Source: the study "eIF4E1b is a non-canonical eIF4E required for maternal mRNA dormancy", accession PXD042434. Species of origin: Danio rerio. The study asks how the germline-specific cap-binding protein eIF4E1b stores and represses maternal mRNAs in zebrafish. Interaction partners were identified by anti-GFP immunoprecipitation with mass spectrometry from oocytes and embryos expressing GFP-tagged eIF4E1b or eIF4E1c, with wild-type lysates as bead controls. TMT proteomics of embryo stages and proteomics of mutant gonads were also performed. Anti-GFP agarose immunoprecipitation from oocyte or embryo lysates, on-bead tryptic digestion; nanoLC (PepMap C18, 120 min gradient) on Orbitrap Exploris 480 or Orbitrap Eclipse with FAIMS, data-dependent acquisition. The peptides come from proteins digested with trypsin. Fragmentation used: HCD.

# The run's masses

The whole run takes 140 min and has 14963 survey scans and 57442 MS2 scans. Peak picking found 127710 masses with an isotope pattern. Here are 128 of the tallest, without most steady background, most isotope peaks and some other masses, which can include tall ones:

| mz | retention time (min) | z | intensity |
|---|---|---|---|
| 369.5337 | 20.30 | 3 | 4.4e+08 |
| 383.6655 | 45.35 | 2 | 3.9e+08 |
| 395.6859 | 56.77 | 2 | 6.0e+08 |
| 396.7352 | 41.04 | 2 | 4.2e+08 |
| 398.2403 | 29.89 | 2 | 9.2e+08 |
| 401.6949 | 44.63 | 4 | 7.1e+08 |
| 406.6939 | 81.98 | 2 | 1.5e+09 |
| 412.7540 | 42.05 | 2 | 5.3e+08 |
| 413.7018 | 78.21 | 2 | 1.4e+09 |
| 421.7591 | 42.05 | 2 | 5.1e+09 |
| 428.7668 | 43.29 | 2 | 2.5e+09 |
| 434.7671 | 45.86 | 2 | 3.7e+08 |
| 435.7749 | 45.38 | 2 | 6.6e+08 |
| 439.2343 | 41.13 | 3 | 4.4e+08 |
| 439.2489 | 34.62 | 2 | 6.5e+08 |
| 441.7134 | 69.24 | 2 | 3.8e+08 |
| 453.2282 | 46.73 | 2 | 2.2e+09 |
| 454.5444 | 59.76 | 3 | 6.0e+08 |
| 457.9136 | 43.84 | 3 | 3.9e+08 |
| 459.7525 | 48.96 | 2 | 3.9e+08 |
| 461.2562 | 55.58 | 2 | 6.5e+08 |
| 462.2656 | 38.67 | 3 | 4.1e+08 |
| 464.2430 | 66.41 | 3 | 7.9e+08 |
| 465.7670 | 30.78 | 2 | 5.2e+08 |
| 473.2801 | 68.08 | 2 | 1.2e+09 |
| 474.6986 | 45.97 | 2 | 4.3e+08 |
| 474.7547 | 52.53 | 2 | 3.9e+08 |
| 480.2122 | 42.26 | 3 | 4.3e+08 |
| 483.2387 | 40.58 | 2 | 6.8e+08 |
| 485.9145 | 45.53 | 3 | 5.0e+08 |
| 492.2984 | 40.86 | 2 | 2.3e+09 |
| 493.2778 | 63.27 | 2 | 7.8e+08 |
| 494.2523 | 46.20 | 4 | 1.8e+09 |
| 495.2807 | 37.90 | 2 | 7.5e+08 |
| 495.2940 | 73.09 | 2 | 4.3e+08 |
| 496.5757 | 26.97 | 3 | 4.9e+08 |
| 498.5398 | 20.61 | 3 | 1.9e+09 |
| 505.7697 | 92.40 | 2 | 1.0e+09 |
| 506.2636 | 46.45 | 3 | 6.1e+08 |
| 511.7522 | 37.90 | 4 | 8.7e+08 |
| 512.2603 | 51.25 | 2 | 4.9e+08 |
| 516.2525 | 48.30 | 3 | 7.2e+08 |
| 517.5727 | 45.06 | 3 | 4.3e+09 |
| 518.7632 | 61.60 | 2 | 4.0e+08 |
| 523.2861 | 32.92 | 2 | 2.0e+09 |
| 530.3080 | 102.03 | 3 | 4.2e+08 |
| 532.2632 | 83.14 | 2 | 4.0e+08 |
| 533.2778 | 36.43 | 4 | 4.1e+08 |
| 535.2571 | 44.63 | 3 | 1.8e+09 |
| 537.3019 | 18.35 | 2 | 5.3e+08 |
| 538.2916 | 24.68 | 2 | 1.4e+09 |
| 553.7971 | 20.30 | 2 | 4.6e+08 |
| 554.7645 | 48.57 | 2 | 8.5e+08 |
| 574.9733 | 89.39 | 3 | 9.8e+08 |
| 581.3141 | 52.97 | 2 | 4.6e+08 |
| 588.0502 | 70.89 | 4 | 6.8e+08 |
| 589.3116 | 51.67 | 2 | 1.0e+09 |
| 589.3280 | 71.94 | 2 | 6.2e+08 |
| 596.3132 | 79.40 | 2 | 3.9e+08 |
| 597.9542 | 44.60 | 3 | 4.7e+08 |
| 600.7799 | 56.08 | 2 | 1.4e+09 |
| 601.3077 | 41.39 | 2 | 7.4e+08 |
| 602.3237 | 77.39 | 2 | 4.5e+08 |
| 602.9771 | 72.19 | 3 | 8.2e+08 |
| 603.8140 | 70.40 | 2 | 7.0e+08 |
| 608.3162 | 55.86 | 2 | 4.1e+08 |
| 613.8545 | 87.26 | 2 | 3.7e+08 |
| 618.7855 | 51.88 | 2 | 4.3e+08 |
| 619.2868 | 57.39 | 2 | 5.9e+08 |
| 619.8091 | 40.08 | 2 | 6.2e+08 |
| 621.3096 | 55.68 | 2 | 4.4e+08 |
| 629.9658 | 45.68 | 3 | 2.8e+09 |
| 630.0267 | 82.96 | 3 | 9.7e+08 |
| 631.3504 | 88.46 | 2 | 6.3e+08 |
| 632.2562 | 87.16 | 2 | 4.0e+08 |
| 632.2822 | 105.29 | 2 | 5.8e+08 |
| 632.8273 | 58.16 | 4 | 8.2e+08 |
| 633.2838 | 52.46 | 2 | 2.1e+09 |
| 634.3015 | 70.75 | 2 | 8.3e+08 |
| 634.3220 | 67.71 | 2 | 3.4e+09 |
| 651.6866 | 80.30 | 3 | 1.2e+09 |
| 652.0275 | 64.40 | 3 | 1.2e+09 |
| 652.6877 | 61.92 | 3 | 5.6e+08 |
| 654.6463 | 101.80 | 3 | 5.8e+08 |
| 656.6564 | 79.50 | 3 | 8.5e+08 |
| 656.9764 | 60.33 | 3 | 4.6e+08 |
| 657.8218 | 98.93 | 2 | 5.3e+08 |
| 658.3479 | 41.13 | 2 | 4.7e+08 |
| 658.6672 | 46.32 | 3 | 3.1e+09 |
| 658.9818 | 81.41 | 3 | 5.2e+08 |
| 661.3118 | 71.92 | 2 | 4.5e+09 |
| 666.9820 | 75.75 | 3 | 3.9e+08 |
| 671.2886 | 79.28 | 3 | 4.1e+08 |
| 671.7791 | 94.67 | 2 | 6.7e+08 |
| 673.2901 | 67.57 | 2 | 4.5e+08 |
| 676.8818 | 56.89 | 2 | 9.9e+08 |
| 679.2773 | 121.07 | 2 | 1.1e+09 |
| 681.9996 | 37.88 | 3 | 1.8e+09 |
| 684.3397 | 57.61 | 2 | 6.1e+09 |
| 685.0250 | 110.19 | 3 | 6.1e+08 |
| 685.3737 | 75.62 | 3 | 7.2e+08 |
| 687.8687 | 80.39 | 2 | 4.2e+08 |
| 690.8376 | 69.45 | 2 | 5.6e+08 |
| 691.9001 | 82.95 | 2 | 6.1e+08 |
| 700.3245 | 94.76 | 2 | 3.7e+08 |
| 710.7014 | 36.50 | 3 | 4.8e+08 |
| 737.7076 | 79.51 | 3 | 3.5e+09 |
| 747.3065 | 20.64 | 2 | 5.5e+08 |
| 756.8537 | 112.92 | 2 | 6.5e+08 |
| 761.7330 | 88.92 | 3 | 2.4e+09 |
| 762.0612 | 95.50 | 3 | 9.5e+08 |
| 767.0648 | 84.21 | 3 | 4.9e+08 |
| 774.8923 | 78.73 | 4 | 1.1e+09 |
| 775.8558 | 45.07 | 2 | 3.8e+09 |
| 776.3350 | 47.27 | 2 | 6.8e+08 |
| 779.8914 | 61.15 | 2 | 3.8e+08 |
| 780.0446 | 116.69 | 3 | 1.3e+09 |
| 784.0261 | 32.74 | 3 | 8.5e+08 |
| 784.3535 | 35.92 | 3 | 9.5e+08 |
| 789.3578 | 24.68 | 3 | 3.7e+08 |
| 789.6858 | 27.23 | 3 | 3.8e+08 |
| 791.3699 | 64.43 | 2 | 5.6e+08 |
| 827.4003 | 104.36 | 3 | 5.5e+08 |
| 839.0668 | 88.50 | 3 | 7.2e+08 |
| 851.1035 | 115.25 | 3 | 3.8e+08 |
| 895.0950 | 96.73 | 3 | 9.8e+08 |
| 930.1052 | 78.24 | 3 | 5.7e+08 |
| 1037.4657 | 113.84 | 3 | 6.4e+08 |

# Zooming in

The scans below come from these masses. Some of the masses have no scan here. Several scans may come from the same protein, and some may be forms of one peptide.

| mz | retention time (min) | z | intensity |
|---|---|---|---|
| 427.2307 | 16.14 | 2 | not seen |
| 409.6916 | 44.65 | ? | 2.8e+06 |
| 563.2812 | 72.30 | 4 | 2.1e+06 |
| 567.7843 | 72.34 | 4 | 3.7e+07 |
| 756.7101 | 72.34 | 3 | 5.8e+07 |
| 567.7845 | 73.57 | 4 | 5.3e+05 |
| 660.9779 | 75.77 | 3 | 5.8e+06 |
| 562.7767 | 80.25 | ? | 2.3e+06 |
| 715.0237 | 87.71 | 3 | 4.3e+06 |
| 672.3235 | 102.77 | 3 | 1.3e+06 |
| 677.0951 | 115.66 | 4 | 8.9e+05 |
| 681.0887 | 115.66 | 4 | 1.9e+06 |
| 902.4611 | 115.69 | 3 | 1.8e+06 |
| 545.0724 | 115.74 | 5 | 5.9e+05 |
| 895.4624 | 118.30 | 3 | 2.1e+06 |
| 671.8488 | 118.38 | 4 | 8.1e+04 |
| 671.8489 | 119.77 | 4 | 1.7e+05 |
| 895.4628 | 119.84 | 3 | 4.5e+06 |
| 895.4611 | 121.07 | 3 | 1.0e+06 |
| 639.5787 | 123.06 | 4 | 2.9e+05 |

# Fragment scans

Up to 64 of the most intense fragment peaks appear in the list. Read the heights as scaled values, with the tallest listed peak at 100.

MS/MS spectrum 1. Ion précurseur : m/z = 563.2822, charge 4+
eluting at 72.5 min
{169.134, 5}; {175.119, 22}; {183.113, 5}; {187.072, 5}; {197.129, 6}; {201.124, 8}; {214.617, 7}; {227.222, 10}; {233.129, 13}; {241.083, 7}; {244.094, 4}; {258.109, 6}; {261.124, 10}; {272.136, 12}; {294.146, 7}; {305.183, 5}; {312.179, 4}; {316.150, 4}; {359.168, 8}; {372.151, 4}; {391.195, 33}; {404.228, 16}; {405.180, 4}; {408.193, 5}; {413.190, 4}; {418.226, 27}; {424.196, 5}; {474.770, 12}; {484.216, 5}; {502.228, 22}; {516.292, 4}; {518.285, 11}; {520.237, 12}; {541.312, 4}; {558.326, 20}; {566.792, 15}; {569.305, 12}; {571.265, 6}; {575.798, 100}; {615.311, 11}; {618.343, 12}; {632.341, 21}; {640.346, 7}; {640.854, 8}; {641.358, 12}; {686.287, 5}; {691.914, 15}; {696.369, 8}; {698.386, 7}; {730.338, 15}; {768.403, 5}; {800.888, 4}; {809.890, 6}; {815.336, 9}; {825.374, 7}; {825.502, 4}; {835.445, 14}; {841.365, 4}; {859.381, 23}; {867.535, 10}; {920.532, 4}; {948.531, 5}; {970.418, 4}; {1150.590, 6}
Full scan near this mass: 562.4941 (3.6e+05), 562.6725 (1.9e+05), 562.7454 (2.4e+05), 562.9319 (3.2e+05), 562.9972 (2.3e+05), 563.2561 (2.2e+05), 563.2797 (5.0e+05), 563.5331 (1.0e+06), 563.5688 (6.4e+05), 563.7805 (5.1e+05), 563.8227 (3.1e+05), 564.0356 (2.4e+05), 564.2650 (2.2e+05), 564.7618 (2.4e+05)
Top hit: IRELEGHISDLQEDLE(-h2o)SER
Est. probability: 80%
Protein: Myosin-11a isoform X1 (myh11a, A0A8M9QFE6), if the peptide is right
Fragment matches:
- 175.119: y1
- 391.195: y3
- 502.228: y4
- 615.311: y5
- 730.338: y6
- 859.381: y7
- 641.358: b5
- 698.386: b6
- 835.445: b7
- 418.226: b7^2+
- 948.531: b8
- 474.770: b8^2+
- 518.285: b9^2+
- 1150.590: b10
- 575.798: b10^2+
- 632.341: b11^2+
- 696.369: b12^2+
- 484.216: y4-H2O
- 841.365: y7-H2O
- 970.418: y8-NH3
- 312.179: b5-H2O^2+
- 566.792: b10-H2O^2+
- 809.890: b14-NH3^2+
- 920.532: a8
- 183.113: int(IS-H2O)
- 187.072: int(EG)
- 201.124: int(IS)
- 258.109: int(QE)
- 316.150: int(ISD)

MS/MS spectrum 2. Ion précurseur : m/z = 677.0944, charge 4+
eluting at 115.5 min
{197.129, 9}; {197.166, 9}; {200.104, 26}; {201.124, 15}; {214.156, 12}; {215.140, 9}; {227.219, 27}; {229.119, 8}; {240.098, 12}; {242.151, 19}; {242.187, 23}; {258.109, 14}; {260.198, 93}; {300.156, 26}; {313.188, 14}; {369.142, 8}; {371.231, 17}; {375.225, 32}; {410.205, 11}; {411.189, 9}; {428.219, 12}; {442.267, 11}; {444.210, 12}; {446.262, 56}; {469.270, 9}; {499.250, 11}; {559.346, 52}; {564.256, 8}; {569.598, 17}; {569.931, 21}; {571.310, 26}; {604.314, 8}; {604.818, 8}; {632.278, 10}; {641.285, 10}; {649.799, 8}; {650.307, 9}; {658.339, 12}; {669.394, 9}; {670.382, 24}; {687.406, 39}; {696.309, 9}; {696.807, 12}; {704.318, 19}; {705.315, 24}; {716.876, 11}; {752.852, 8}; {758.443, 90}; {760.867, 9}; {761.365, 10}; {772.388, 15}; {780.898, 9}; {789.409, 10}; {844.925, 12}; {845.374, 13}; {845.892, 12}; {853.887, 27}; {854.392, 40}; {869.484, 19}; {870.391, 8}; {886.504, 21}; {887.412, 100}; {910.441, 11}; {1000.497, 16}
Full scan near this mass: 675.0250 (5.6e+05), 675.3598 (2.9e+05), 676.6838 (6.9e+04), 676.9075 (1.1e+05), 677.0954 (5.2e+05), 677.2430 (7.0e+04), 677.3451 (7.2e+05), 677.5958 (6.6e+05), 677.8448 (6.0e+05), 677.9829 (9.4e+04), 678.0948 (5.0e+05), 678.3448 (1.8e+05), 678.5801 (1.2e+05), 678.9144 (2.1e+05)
Top hit: KLEAESNDLQEQIADLQAQIADLK, carrying a sodium ion in place of a proton (+21.982 Da) at an undetermined site
Est. probability: 90%
Protein: Myosin-11a isoform X1 (myh11a, A0A8M9QFE6)
Fragment matches:
- 260.198: y2
- 375.225: y3
- 446.262: y4
- 559.346: y5
- 687.406: y6
- 758.443: y7
- 886.504: y8
- 789.409: y14^2+
- 242.187: b2
- 371.231: b3
- 442.267: b4
- 571.310: b5
- 658.339: b6
- 772.388: b7
- 887.412: b8
- 444.210: b8^2+
- 1000.497: b9
- 704.318: b12^2+
- 760.867: b13^2+
- 910.441: b16^2+
- 669.394: y6-H2O
- 670.382: y6-NH3
- 780.898: y14-NH3^2+
- 844.925: y15-NH3^2+
- 870.391: b8-NH3
- 200.104: int(QA)
- 201.124: int(DL-CO)
- 214.156: int(LQ-CO)
- 229.119: int(DL)
- 242.151: int(LQ)
- 300.156: int(IAD)
- 313.188: int(QIA)
- 761.365: b13^2+ M+1

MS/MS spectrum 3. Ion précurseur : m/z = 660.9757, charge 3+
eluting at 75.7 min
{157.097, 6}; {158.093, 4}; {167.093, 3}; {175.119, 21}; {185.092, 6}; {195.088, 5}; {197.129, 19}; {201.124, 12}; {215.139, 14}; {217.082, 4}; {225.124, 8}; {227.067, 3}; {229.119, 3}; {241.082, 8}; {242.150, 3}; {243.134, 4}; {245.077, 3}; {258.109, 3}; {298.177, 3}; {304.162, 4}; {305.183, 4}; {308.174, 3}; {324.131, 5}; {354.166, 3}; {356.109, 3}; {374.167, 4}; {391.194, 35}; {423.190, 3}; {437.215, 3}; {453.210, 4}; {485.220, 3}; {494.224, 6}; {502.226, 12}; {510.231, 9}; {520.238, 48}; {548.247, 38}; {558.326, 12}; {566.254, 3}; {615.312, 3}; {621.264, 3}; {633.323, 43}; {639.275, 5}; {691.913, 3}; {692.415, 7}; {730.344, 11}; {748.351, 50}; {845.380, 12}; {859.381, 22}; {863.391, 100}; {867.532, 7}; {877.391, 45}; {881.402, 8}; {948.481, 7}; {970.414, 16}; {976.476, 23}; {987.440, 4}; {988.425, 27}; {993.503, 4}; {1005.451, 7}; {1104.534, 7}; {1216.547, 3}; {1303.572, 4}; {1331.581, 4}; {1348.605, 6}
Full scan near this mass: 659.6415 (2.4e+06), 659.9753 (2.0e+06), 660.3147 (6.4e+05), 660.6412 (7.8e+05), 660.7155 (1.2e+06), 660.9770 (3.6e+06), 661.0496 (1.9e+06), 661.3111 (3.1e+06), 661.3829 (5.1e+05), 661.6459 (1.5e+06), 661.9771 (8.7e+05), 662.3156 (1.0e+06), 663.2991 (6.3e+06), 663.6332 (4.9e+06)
Top hit: ELEGHIS(-h2o)DLQEDLESER
Est. probability: 45%
Also possible: ELEGHISD(-h2o)LQEDLESER - 35%; ELE(-h2o)GHISDLQEDLESER - 10%
Localization is not certain.
Protein: Myosin-11a isoform X1 (myh11a, A0A8M9QFE6)
Fragment matches, taking the likeliest candidate:
- 175.119: y1
- 304.162: y2
- 391.194: y3
- 520.238: y4
- 633.323: y5
- 877.391: y7
- 1005.451: y8
- 243.134: b2
- 566.254: b5
- 863.391: b8
- 976.476: b9
- 1104.534: b10
- 1348.605: b12
- 158.093: y1-NH3
- 374.167: y3-NH3
- 502.226: y4-H2O
- 615.312: y5-H2O
- 859.381: y7-H2O
- 987.440: y8-H2O
- 988.425: y8-NH3
- 494.224: y8-H2O^2+
- 225.124: b2-H2O
- 354.166: b3-H2O
- 548.247: b5-H2O
- 845.380: b8-H2O
- 423.190: b8-H2O^2+
- 1216.547: b11-NH3
- 1331.581: b12-NH3
- 215.139: a2
- 948.481: a9
- 167.093: int(GH-CO)
- 195.088: int(GH)
- 201.124: int(DL-CO)
- 217.082: int(ES)
- 227.067: int(ED-H2O)
- 229.119: int(DL)
- 242.150: int(LQ)
- 245.077: int(ED)
- 258.109: int(QE)
- 308.174: int(GHI)
- 324.131: int(EGH)
- 437.215: int(LEGH)

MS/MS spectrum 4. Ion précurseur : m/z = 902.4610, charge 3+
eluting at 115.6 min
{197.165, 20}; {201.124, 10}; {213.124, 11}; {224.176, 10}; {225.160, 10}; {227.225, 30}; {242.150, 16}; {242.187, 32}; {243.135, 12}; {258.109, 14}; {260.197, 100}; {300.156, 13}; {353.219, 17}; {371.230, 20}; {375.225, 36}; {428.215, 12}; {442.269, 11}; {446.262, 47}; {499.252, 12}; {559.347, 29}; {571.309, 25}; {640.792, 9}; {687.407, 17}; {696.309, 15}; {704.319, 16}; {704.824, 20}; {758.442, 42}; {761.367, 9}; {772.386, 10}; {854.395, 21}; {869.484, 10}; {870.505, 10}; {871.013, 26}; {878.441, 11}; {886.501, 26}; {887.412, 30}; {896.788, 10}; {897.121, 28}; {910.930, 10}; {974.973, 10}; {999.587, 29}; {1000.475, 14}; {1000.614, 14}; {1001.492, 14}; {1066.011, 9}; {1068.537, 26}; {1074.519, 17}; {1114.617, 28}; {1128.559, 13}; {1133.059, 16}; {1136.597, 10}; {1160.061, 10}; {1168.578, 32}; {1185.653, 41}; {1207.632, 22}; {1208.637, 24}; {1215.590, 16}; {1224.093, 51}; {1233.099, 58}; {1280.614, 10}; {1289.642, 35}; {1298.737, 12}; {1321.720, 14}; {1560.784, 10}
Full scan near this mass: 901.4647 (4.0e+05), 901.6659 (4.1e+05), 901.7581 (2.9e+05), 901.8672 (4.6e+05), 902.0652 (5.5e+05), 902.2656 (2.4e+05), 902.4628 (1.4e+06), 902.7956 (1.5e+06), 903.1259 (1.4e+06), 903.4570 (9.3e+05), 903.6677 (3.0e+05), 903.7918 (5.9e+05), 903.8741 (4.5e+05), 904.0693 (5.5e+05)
Top hit: no peptide assigned

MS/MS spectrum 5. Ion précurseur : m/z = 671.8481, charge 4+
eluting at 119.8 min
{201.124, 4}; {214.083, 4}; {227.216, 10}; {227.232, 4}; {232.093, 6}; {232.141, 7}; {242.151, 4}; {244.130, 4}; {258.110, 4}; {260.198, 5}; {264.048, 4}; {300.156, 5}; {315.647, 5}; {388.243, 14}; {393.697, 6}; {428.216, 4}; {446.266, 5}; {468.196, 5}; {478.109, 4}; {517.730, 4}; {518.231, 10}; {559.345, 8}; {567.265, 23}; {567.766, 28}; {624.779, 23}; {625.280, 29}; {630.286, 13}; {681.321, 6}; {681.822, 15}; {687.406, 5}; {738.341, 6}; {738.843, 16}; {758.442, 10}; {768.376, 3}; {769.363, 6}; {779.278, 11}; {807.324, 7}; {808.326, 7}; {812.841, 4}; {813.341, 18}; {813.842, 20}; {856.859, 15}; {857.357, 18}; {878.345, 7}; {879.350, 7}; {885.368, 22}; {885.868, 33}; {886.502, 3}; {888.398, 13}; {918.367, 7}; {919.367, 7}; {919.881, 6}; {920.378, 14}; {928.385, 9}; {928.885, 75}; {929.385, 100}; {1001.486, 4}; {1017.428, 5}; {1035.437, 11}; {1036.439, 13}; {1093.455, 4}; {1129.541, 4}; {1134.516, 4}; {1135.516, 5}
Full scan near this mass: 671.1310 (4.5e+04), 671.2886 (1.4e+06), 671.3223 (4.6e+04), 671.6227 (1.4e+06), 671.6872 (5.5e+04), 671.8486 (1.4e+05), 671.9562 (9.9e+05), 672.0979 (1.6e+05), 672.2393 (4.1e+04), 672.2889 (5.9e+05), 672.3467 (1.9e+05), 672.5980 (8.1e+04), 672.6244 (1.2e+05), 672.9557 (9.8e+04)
Against scan 2, this peptide measures about 20.99 Da lighter. Recurring here: that scan's y2, y4, y5, y6, y7 and y8.
Top hit: KLEAESN(deam)DLQEQIADLQAQIADLK
Est. probability: 75%
Protein: Myosin-11a isoform X1 (myh11a, A0A8M9QFE6), if the peptide is right
Fragment matches:
- 260.198: y2
- 446.266: y4
- 559.345: y5
- 687.406: y6
- 758.442: y7
- 886.502: y8
- 888.398: b8
- 1001.486: b9
- 1129.541: b10

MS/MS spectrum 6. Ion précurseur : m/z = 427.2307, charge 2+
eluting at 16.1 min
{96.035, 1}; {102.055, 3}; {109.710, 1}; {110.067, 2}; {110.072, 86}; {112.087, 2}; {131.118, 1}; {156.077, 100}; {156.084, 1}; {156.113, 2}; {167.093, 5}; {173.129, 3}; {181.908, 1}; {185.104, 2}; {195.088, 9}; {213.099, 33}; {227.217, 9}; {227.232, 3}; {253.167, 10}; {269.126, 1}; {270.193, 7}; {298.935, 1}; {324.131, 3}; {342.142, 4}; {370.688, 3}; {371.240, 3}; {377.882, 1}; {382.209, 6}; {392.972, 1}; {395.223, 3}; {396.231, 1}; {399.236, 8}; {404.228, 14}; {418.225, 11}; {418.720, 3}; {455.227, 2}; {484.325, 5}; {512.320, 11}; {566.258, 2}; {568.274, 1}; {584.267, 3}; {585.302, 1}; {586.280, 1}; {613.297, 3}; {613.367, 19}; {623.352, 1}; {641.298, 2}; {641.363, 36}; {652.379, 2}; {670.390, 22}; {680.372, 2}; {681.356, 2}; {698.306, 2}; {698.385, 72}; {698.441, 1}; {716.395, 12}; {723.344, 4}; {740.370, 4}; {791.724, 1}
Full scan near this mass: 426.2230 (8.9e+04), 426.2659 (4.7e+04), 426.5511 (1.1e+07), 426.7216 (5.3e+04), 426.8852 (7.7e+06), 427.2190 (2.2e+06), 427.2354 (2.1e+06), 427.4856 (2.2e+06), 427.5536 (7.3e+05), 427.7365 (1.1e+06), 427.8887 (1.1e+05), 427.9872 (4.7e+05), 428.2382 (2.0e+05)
Top hit: IRELEGH
Est. probability: 99%
Protein: Myosin-11a isoform X1 (myh11a, A0A8M9QFE6)
Fragment matches:
- 156.077: y1
- 213.099: y2
- 342.142: y3
- 455.227: y4
- 584.267: y5
- 740.370: y6
- 370.688: y6^2+
- 270.193: b2
- 399.236: b3
- 512.320: b4
- 641.363: b5
- 698.385: b6
- 195.088: y2-H2O
- 324.131: y3-H2O
- 566.258: y5-H2O
- 723.344: y6-NH3
- 253.167: b2-NH3
- 382.209: b3-NH3
- 623.352: b5-H2O
- 680.372: b6-H2O
- 681.356: b6-NH3
- 371.240: a3
- 484.325: a4
- 613.367: a5
- 670.390: a6
- 418.225: parent-H2O^2+
- 418.720: parent-NH3^2+
- 102.055: Imm-E
- 110.072: Imm-H
- 112.087: Imm-R-NH3

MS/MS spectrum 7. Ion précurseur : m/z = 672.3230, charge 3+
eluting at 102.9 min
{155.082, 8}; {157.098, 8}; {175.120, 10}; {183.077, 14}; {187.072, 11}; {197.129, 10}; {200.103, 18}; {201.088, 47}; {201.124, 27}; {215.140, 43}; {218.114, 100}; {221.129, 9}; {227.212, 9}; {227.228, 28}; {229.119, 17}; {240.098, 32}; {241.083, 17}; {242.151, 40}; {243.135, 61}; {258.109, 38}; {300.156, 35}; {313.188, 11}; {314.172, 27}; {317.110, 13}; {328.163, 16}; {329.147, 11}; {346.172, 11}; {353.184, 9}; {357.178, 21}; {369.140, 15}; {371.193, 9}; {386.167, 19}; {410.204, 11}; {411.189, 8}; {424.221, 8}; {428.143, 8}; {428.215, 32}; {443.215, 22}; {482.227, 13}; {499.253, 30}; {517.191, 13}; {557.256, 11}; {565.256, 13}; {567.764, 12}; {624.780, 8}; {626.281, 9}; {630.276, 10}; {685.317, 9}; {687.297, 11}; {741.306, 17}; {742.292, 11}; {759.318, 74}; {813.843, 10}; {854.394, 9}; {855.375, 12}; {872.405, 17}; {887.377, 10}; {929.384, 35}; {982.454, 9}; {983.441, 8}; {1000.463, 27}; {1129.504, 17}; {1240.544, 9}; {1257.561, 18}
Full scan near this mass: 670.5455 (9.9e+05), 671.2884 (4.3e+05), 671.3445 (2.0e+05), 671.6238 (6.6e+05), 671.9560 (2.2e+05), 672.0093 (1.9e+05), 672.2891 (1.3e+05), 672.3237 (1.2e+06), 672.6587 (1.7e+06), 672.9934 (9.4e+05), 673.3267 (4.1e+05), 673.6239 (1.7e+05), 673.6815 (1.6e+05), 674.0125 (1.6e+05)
Top hit: LEAESNDLQEQIADLQAQ
Est. probability: 99%
Protein: Myosin-11a isoform X1 (myh11a, A0A8M9QFE6)
Fragment matches:
- 218.114: y2
- 346.172: y3
- 243.135: b2
- 314.172: b3
- 443.215: b4
- 759.318: b7
- 872.405: b8
- 1000.463: b9
- 1129.504: b10
- 1257.561: b11
- 200.103: y2-H2O
- 201.088: y2-NH3
- 328.163: y3-H2O
- 329.147: y3-NH3
- 557.256: y5-NH3
- 626.281: b6-H2O
- 741.306: b7-H2O
- 742.292: b7-NH3
- 854.394: b8-H2O
- 855.375: b8-NH3
- 982.454: b9-H2O
- 983.441: b9-NH3
- 1240.544: b11-NH3
- 215.140: a2
- 187.072: int(AD)
- 201.124: int(DL-CO)
- 229.119: int(DL)
- 240.098: int(QE-H2O)
- 242.151: int(LQ)
- 258.109: int(QE)
- 300.156: int(IAD)
- 313.188: int(QIA)
- 317.110: int(SND)
- 353.184: int(LQE-H2O)
- 357.178: int(DLQ)
- 371.193: int(LQE)
- 386.167: int(QEQ)
- 428.215: int(QIAD)
- 499.253: int(LQEQ)

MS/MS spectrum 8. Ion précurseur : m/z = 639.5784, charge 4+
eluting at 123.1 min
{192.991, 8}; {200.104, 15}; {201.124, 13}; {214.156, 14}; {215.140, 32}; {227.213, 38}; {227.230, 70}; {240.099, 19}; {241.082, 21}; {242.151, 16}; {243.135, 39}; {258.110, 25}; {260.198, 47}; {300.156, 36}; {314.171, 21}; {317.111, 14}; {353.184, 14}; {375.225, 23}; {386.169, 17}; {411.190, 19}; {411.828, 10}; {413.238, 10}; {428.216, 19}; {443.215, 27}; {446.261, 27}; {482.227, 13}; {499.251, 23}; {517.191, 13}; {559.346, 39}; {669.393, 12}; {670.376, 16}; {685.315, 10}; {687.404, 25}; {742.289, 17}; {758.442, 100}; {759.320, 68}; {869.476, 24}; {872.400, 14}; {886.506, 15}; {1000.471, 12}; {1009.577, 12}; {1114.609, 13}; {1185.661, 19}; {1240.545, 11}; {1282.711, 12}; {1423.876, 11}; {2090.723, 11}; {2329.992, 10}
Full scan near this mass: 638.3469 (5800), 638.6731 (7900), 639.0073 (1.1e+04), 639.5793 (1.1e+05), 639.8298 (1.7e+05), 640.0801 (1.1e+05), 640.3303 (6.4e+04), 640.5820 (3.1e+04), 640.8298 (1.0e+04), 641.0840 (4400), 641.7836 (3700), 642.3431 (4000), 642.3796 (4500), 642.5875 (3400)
Against scan 7, the neutral mass is about 540.34 Da heavier. The peaks in common include scan 7's b2, b3, b4, b7, b8 and b9. Shifted by that mass: scan 7's y2 to 758.442 (y7 here), y3 to 886.506 (y8 here).
Top hit: LEAESNDLQEQIADLQAQIADLK
Est. probability: 99%
Protein: Myosin-11a isoform X1 (myh11a, A0A8M9QFE6)
Fragment matches:
- 260.198: y2
- 375.225: y3
- 446.261: y4
- 559.346: y5
- 687.404: y6
- 758.442: y7
- 886.506: y8
- 1114.609: y10
- 1185.661: y11
- 243.135: b2
- 314.171: b3
- 443.215: b4
- 759.320: b7
- 872.400: b8
- 1000.471: b9
- 669.393: y6-H2O
- 670.376: y6-NH3
- 869.476: y8-NH3
- 742.289: b7-NH3
- 1240.545: b11-NH3
- 215.140: a2
- 200.104: int(QA)
- 214.156: int(LQ-CO)
- 240.099: int(QE-H2O)
- 242.151: int(LQ)
- 258.110: int(QE)
- 300.156: int(IAD)
- 317.111: int(SND)
- 386.169: int(QEQ)
- 413.238: int(IADL)
- 428.216: int(QIAD)
- 499.251: int(LQEQ)

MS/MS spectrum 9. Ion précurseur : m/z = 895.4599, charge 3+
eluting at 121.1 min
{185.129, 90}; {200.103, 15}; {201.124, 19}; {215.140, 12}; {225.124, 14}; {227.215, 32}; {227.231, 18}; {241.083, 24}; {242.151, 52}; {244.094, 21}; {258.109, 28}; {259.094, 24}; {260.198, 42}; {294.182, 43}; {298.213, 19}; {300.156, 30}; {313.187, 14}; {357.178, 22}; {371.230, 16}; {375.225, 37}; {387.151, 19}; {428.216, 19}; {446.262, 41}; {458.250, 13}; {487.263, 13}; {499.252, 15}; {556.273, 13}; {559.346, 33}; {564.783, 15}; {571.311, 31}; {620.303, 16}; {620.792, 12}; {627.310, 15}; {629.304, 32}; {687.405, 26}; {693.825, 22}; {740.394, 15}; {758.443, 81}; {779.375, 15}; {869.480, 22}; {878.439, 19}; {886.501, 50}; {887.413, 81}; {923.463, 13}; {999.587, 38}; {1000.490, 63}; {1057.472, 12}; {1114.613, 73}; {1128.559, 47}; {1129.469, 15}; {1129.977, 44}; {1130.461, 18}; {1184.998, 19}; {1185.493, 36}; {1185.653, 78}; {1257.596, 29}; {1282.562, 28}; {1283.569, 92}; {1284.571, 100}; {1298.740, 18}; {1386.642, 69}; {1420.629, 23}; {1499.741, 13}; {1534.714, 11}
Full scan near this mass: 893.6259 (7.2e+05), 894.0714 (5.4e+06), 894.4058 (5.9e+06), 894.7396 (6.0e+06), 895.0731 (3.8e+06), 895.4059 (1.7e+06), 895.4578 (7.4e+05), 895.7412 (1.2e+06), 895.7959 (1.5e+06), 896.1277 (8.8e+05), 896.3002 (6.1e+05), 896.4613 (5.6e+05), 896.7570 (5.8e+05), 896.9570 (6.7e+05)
Relative to scan 2, this peptide measures about 20.99 Da lighter. Recurring here: that scan's b9, y2, y3, y4, y5, y6, y7 and y8. Moved by the same mass, divided by the ion's charge: scan 2's b12^2+ to 693.825.
Top hit: KLEAESNDLQEQ(deam)IADLQAQIADLK
Est. probability: 99%
Protein: Myosin-11a isoform X1 (myh11a, A0A8M9QFE6)
Fragment matches:
- 260.198: y2
- 375.225: y3
- 446.262: y4
- 559.346: y5
- 687.405: y6
- 758.443: y7
- 886.501: y8
- 999.587: y9
- 1114.613: y10
- 1185.653: y11
- 1298.740: y12
- 371.230: b3
- 571.311: b5
- 887.413: b8
- 1000.490: b9
- 1128.559: b10
- 564.783: b10^2+
- 1257.596: b11
- 629.304: b11^2+
- 1386.642: b12
- 693.825: b12^2+
- 869.480: y8-NH3
- 556.273: b10-NH3^2+
- 620.303: b11-H2O^2+
- 620.792: b11-NH3^2+
- 185.129: int(IA)
- 200.103: int(QA)
- 241.083: int(EQ(deam)-H2O)
- 242.151: int(LQ)
- 258.109: int(QE)
- 259.094: int(EQ(deam))
- 300.156: int(IAD)
- 313.187: int(LQA)
- 357.178: int(DLQ)
- 387.151: int(QEQ(deam))
- 428.216: int(ADLQ)

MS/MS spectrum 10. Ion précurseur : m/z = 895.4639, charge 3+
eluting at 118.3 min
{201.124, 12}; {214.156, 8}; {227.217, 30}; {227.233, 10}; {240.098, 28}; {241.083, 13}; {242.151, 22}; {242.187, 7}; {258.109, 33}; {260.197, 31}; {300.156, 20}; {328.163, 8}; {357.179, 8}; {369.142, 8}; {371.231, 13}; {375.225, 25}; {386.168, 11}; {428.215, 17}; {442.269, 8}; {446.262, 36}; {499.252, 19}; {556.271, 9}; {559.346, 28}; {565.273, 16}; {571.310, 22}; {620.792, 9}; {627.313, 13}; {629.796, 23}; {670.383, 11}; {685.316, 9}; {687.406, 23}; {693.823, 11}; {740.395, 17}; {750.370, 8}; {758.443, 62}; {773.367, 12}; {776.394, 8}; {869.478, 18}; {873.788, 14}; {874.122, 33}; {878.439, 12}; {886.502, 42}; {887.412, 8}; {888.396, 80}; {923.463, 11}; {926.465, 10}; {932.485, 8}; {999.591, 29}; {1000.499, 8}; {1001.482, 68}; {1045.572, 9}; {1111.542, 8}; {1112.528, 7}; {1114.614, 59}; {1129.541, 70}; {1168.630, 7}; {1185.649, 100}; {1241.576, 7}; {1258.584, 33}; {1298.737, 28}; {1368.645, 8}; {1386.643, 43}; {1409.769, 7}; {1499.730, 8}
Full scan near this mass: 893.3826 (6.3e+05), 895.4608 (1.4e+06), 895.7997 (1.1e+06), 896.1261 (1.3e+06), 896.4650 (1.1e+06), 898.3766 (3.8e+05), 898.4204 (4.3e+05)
The same precursor as scan 9, but 3 min earlier. A modification may sit on another residue here, which would move the fragments between the two sites. Recurring here: scan 9's y5, y6, y7, y8, y9, y10, y11 and y12.
Top hit: KLEAESN(deam)DLQEQIADLQAQIADLK
Est. probability: 98%
Protein: Myosin-11a isoform X1 (myh11a, A0A8M9QFE6)
Fragment matches:
- 260.197: y2
- 375.225: y3
- 446.262: y4
- 559.346: y5
- 687.406: y6
- 758.443: y7
- 886.502: y8
- 999.591: y9
- 1114.614: y10
- 1185.649: y11
- 1298.737: y12
- 242.187: b2
- 371.231: b3
- 442.269: b4
- 571.310: b5
- 773.367: b7
- 888.396: b8
- 1001.482: b9
- 1129.541: b10
- 565.273: b10^2+
- 1258.584: b11
- 629.796: b11^2+
- 1386.643: b12
- 693.823: b12^2+
- 1499.730: b13
- 750.370: b13^2+
- 670.383: y6-NH3
- 869.478: y8-NH3
- 1168.630: y11-NH3
- 1409.769: y13-NH3
- 556.271: b10-H2O^2+
- 620.792: b11-H2O^2+
- 685.316: b12-NH3^2+
- 214.156: int(LQ-CO)
- 240.098: int(QE-H2O)
- 242.151: int(LQ)
- 258.109: int(QE)
- 300.156: int(IAD)
- 328.163: int(QAQ)
- 357.179: int(DLQ)
- 386.168: int(QEQ)
- 428.215: int(QIAD)
- 499.252: int(LQEQ)

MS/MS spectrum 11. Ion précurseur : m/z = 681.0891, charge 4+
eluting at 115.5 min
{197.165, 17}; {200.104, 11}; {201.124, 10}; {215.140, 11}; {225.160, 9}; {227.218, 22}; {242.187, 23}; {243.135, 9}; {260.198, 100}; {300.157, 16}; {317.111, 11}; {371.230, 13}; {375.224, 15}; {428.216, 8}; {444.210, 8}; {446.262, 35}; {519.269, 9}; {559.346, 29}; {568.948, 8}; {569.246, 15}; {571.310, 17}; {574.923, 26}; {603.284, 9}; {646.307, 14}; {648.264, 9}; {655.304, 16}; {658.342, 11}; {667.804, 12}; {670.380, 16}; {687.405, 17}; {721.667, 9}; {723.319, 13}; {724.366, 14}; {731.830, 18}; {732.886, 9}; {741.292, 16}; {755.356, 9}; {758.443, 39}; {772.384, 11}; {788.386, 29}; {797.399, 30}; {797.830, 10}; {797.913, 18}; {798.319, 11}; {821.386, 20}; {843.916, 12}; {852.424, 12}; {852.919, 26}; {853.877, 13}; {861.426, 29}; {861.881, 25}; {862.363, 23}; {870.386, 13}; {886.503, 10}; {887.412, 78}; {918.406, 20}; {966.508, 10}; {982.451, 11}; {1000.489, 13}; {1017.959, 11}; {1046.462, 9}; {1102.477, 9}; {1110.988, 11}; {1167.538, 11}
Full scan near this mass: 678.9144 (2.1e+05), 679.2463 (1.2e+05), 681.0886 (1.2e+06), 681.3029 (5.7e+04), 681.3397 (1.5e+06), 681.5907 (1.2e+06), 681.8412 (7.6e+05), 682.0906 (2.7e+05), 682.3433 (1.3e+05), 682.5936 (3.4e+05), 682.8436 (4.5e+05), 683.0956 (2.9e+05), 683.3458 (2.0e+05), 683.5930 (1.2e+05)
Compared with scan 2, the neutral mass is about 15.98 Da heavier. Recurring here: scan 2's b9, y2, y3, y4, y5, y6, y7 and y8. Moved by the same mass, divided by the ion's charge: scan 2's y14^2+ to 797.399.
Top hit: KLEAESNDLQEQIADLQAQIADLK + a calcium ion in place of two protons (+37.947 Da) (site open)
Est. probability: 90%
Protein: Myosin-11a isoform X1 (myh11a, A0A8M9QFE6)
Fragment matches:
- 260.198: y2
- 375.224: y3
- 446.262: y4
- 559.346: y5
- 687.405: y6
- 758.443: y7
- 886.503: y8
- 797.399: y14^2+
- 861.426: y15^2+
- 242.187: b2
- 371.230: b3
- 571.310: b5
- 658.342: b6
- 772.384: b7
- 887.412: b8
- 444.210: b8^2+
- 1000.489: b9
- 861.881: b15^2+
- 982.451: b17^2+
- 670.380: y6-NH3
- 724.366: y13-NH3^2+
- 788.386: y14-H2O^2+
- 852.424: y15-H2O^2+
- 852.919: y15-NH3^2+
- 1167.538: y21-NH3^2+
- 225.160: b2-NH3
- 755.356: b7-NH3
- 870.386: b8-NH3
- 200.104: int(QA)
- 215.140: int(LE-CO)
- 243.135: int(LE)
- 300.157: int(IAD)
- 317.111: int(SND)
- 428.216: int(QIAD)

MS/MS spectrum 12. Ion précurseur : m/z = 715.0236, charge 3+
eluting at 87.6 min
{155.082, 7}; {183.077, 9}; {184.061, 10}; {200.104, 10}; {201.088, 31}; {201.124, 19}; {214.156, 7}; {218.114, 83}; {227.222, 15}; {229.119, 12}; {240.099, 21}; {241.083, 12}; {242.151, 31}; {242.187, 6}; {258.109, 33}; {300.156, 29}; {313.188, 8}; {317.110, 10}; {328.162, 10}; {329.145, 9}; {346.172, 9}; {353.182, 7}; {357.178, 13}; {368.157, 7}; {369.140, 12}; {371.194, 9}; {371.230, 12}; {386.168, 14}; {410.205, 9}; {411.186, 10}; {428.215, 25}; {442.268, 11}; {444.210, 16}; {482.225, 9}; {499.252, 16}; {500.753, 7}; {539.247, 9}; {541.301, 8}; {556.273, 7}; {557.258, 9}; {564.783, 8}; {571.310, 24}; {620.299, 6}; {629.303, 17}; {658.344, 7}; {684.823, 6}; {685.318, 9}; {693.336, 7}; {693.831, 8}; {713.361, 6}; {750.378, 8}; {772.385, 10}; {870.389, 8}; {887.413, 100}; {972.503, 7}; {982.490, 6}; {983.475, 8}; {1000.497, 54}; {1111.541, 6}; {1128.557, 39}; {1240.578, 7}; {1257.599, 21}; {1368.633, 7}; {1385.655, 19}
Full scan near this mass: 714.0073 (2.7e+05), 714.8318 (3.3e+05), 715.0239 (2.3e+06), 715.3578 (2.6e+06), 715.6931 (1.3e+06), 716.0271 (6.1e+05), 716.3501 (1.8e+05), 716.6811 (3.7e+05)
Compared with scan 7, this peptide measures about 128.10 Da heavier. Shared peaks include that scan's y2 and y3. Moved by the same mass: that scan's b2 to 371.230 (b3 here), b3 to 442.268 (b4 here), b4 to 571.310 (b5 here), b7 to 887.413 (b8 here), b8 to 1000.497 (b9 here).
Top hit: KLEAESNDLQEQIADLQAQ
Est. probability: 99%
Protein: Myosin-11a isoform X1 (myh11a, A0A8M9QFE6)
Fragment matches:
- 218.114: y2
- 346.172: y3
- 242.187: b2
- 371.230: b3
- 442.268: b4
- 571.310: b5
- 658.344: b6
- 772.385: b7
- 887.413: b8
- 444.210: b8^2+
- 1000.497: b9
- 500.753: b9^2+
- 1128.557: b10
- 564.783: b10^2+
- 1257.599: b11
- 629.303: b11^2+
- 1385.655: b12
- 693.336: b12^2+
- 200.104: y2-H2O
- 201.088: y2-NH3
- 328.162: y3-H2O
- 329.145: y3-NH3
- 556.273: y5-H2O
- 557.258: y5-NH3
- 870.389: b8-NH3
- 982.490: b9-H2O
- 983.475: b9-NH3
- 1240.578: b11-NH3
- 620.299: b11-H2O^2+
- 1368.633: b12-NH3
- 684.823: b12-NH3^2+
- 972.503: a9
- 201.124: int(DL-CO)
- 214.156: int(LQ-CO)
- 229.119: int(DL)
- 240.099: int(QE-H2O)
- 242.151: int(LQ)
- 258.109: int(QE)
- 300.156: int(IAD)
- 313.188: int(QIA)
- 317.110: int(SND)
- 353.182: int(LQE-H2O)
- 357.178: int(DLQ)
- 368.157: int(QEQ-H2O)
- 371.194: int(LQE)
- 386.168: int(QEQ)
- 428.215: int(QIAD)
- 499.252: int(LQEQ)
- 693.831: b12^2+ M+1

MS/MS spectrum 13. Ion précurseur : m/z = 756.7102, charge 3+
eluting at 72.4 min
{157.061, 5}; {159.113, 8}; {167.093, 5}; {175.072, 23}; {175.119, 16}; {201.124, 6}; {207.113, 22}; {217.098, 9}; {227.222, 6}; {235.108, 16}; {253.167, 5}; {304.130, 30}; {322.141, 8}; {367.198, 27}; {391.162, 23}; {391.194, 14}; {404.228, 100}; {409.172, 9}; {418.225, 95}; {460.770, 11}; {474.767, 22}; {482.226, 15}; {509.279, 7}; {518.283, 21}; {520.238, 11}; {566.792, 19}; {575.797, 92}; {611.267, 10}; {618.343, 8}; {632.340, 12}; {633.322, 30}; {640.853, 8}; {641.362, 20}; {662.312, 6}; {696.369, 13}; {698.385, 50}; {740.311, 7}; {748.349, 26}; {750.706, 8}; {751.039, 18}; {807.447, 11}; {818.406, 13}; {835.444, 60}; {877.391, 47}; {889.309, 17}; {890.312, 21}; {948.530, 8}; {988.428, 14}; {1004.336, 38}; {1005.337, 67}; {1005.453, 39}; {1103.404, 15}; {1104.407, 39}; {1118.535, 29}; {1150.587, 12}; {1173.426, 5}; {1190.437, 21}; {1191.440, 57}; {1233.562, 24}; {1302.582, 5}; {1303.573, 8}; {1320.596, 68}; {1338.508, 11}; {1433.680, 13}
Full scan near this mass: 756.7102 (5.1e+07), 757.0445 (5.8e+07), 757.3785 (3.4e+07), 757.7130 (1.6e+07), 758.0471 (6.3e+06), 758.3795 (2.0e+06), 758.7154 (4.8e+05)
Top hit: IRELEGHISDLQEDLESER
Est. probability: 99%
Protein: Myosin-11a isoform X1 (myh11a, A0A8M9QFE6)
Fragment matches:
- 175.119: y1
- 391.194: y3
- 520.238: y4
- 633.322: y5
- 748.349: y6
- 877.391: y7
- 1005.453: y8
- 1118.535: y9
- 1233.562: y10
- 1320.596: y11
- 1433.680: y12
- 641.362: b5
- 698.385: b6
- 835.444: b7
- 418.225: b7^2+
- 948.530: b8
- 474.767: b8^2+
- 518.283: b9^2+
- 1150.587: b10
- 575.797: b10^2+
- 632.340: b11^2+
- 696.369: b12^2+
- 818.406: b14^2+
- 988.428: y8-NH3
- 1302.582: y11-H2O
- 1303.573: y11-NH3
- 253.167: b2-NH3
- 509.279: b9-H2O^2+
- 566.792: b10-H2O^2+
- 807.447: a7
- 750.706: parent-H2O^3+
- 751.039: parent-NH3^3+
- 201.124: int(IS)

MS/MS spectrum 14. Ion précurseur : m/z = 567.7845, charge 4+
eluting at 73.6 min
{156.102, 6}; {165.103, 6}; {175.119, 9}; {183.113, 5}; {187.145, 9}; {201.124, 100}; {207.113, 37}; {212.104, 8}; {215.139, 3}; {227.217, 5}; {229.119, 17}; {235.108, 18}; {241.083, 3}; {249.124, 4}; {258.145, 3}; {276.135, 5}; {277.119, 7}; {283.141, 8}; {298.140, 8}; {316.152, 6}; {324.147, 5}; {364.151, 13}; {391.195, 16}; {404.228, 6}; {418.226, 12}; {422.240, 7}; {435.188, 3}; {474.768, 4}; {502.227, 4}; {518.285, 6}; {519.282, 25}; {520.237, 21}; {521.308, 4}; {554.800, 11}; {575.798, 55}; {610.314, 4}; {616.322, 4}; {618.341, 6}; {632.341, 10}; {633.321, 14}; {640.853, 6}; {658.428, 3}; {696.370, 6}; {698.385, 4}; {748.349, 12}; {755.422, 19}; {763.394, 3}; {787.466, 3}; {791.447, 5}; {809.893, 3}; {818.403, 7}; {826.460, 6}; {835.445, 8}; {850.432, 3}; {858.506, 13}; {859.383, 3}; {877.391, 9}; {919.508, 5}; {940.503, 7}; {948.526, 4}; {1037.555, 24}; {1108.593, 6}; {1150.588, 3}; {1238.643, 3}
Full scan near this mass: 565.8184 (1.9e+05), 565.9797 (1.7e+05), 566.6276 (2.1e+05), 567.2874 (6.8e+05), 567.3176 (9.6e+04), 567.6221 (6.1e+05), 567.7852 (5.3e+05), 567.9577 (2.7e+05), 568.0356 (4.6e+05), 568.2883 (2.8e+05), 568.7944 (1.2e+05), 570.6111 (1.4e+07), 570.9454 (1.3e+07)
The same neutral mass as scan 13, in a different charge state. Recurring here: that scan's b12^2+, b14^2+, y1, y3, y4, y5, y6 and y7.
Top hit: IRELEGHISDLQEDLESER
Est. probability: 99%
Protein: Myosin-11a isoform X1 (myh11a, A0A8M9QFE6)
Fragment matches:
- 175.119: y1
- 391.195: y3
- 520.237: y4
- 633.321: y5
- 748.349: y6
- 877.391: y7
- 698.385: b6
- 835.445: b7
- 418.226: b7^2+
- 948.526: b8
- 474.768: b8^2+
- 518.285: b9^2+
- 1150.588: b10
- 575.798: b10^2+
- 632.341: b11^2+
- 696.370: b12^2+
- 818.403: b14^2+
- 502.227: y4-H2O
- 859.383: y7-H2O
- 809.893: b14-NH3^2+
- 298.140: int(ISD-H2O)
- 316.152: int(ISD)

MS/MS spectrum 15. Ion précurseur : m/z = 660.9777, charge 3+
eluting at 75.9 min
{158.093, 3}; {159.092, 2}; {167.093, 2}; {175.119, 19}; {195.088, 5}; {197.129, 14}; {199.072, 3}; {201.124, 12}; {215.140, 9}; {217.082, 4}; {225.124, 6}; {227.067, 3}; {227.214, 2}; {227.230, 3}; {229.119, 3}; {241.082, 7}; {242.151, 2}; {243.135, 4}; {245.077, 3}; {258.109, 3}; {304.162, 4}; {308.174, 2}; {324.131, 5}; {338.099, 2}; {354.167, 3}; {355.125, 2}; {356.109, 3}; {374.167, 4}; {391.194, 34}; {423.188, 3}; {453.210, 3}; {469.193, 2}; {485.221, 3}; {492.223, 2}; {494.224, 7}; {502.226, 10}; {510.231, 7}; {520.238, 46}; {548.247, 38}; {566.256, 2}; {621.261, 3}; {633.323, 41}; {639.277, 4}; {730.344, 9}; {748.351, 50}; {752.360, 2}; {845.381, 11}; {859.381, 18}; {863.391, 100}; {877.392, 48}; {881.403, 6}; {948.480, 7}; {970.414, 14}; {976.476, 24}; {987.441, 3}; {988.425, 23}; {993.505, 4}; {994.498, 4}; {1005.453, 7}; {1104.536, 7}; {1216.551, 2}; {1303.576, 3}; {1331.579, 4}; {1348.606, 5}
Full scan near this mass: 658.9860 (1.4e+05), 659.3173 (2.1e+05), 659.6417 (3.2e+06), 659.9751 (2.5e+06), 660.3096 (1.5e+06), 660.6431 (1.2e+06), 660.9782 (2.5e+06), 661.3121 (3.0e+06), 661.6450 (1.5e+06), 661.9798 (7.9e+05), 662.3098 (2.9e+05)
Top hit: ELEGHISD(-h2o)LQEDLESER
Est. probability: 40%
Also possible: ELEGHIS(-h2o)DLQEDLESER - 40%
Localization is not certain.
Protein: Myosin-11a isoform X1 (myh11a, A0A8M9QFE6), if the peptide is right
Fragment matches, taking the likeliest candidate:
- 175.119: y1
- 304.162: y2
- 391.194: y3
- 520.238: y4
- 633.323: y5
- 748.351: y6
- 877.392: y7
- 1005.453: y8
- 243.135: b2
- 566.256: b5
- 863.391: b8
- 976.476: b9
- 1104.536: b10
- 1348.606: b12
- 158.093: y1-NH3
- 374.167: y3-NH3
- 502.226: y4-H2O
- 730.344: y6-H2O
- 859.381: y7-H2O
- 987.441: y8-H2O
- 988.425: y8-NH3
- 494.224: y8-H2O^2+
- 225.124: b2-H2O
- 354.167: b3-H2O
- 548.247: b5-H2O
- 845.381: b8-H2O
- 1216.551: b11-NH3
- 1331.579: b12-NH3
- 215.140: a2
- 948.480: a9
- 167.093: int(GH-CO)
- 195.088: int(GH)
- 199.072: int(ES-H2O)
- 201.124: int(IS)
- 217.082: int(ES)
- 227.067: int(ED-H2O)
- 229.119: int(DL)
- 242.151: int(LQ)
- 245.077: int(ED)
- 258.109: int(QE)
- 308.174: int(GHI)
- 324.131: int(EGH)

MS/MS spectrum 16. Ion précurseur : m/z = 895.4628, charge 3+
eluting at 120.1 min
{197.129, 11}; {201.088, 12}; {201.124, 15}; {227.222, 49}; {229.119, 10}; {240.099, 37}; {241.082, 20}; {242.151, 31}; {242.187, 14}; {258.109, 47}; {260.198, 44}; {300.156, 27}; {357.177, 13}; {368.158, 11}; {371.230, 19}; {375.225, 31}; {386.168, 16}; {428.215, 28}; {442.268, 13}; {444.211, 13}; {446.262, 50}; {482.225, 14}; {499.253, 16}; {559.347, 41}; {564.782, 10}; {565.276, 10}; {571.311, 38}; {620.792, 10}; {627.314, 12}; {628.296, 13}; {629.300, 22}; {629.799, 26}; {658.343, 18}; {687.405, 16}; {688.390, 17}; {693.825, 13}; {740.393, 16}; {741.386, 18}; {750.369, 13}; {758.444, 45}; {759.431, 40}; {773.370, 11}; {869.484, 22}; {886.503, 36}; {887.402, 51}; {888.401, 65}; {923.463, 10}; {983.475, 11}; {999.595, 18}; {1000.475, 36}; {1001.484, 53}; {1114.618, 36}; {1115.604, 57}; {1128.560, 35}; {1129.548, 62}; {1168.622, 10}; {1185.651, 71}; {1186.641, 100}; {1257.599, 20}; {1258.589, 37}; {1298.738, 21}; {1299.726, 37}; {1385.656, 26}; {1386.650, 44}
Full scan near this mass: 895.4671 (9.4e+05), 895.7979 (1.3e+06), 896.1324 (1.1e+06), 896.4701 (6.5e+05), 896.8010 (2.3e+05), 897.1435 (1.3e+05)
Same precursor as scan 10, but 2 min later. Recurring here: scan 10's y5, y6, y7, y8, y9, y10, y11 and y12.
Top hit: KLEAESN(deam)DLQEQIADLQAQIADLK
Est. probability: 98%
Protein: Myosin-11a isoform X1 (myh11a, A0A8M9QFE6)
Fragment matches:
- 260.198: y2
- 375.225: y3
- 446.262: y4
- 559.347: y5
- 687.405: y6
- 758.444: y7
- 886.503: y8
- 999.595: y9
- 1114.618: y10
- 1185.651: y11
- 1298.738: y12
- 242.187: b2
- 371.230: b3
- 442.268: b4
- 571.311: b5
- 658.343: b6
- 773.370: b7
- 888.401: b8
- 1001.484: b9
- 1129.548: b10
- 565.276: b10^2+
- 1258.589: b11
- 629.799: b11^2+
- 1386.650: b12
- 693.825: b12^2+
- 750.369: b13^2+
- 869.484: y8-NH3
- 1168.622: y11-NH3
- 983.475: b9-H2O
- 620.792: b11-H2O^2+
- 201.088: int(EA)
- 201.124: int(DL-CO)
- 229.119: int(DL)
- 240.099: int(QE-H2O)
- 242.151: int(LQ)
- 258.109: int(QE)
- 300.156: int(IAD)
- 357.177: int(DLQ)
- 368.158: int(QEQ-H2O)
- 386.168: int(QEQ)
- 428.215: int(QIAD)
- 499.253: int(LQEQ)

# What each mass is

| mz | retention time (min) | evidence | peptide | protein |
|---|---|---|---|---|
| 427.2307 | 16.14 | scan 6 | IRELEGH | myh11a |
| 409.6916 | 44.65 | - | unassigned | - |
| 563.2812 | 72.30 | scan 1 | IRELEGHISDLQEDLE(-h2o)SER (uncertain) | myh11a, if the peptide is right |
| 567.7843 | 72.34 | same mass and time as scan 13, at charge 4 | IRELEGHISDLQEDLESER | myh11a |
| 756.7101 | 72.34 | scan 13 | IRELEGHISDLQEDLESER | myh11a |
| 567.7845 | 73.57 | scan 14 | IRELEGHISDLQEDLESER | myh11a |
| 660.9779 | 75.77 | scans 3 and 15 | ELEGHIS(-h2o)DLQEDLESER (site uncertain) | myh11a |
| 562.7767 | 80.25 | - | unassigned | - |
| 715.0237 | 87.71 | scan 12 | KLEAESNDLQEQIADLQAQ | myh11a |
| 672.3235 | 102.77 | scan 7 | LEAESNDLQEQIADLQAQ | myh11a |
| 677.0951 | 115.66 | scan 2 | KLEAESNDLQEQIADLQAQIADLK and a sodium ion in place of a proton (+21.982 Da), position not fixed by the fragments | myh11a |
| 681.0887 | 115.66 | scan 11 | KLEAESNDLQEQIADLQAQIADLK + a calcium ion in place of two protons (+37.947 Da) (site open) | myh11a |
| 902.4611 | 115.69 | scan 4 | unassigned | - |
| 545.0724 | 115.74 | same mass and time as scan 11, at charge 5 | KLEAESNDLQEQIADLQAQIADLK + a calcium ion in place of two protons (+37.947 Da) (site open) | myh11a |
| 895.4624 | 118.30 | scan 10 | KLEAESN(deam)DLQEQIADLQAQIADLK | myh11a |
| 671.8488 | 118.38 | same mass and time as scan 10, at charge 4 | KLEAESN(deam)DLQEQIADLQAQIADLK | myh11a |
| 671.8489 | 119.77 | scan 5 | KLEAESN(deam)DLQEQIADLQAQIADLK (uncertain) | myh11a, if the peptide is right |
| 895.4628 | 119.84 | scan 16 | KLEAESN(deam)DLQEQIADLQAQIADLK | myh11a |
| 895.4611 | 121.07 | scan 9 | KLEAESNDLQEQ(deam)IADLQAQIADLK | myh11a |
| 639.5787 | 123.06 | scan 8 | LEAESNDLQEQIADLQAQIADLK | myh11a |

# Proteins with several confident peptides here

- Scans 2, 3, 6, 7, 8, 9, 10, 11, 12, 13, 14 and 16: 7 peptides of Myosin-11a isoform X1 (myh11a, A0A8M9QFE6). These scans cover residues 1066-1089 and 1120-1138 of its 1983 residues. Scans 1, 5 and 15 may belong here too.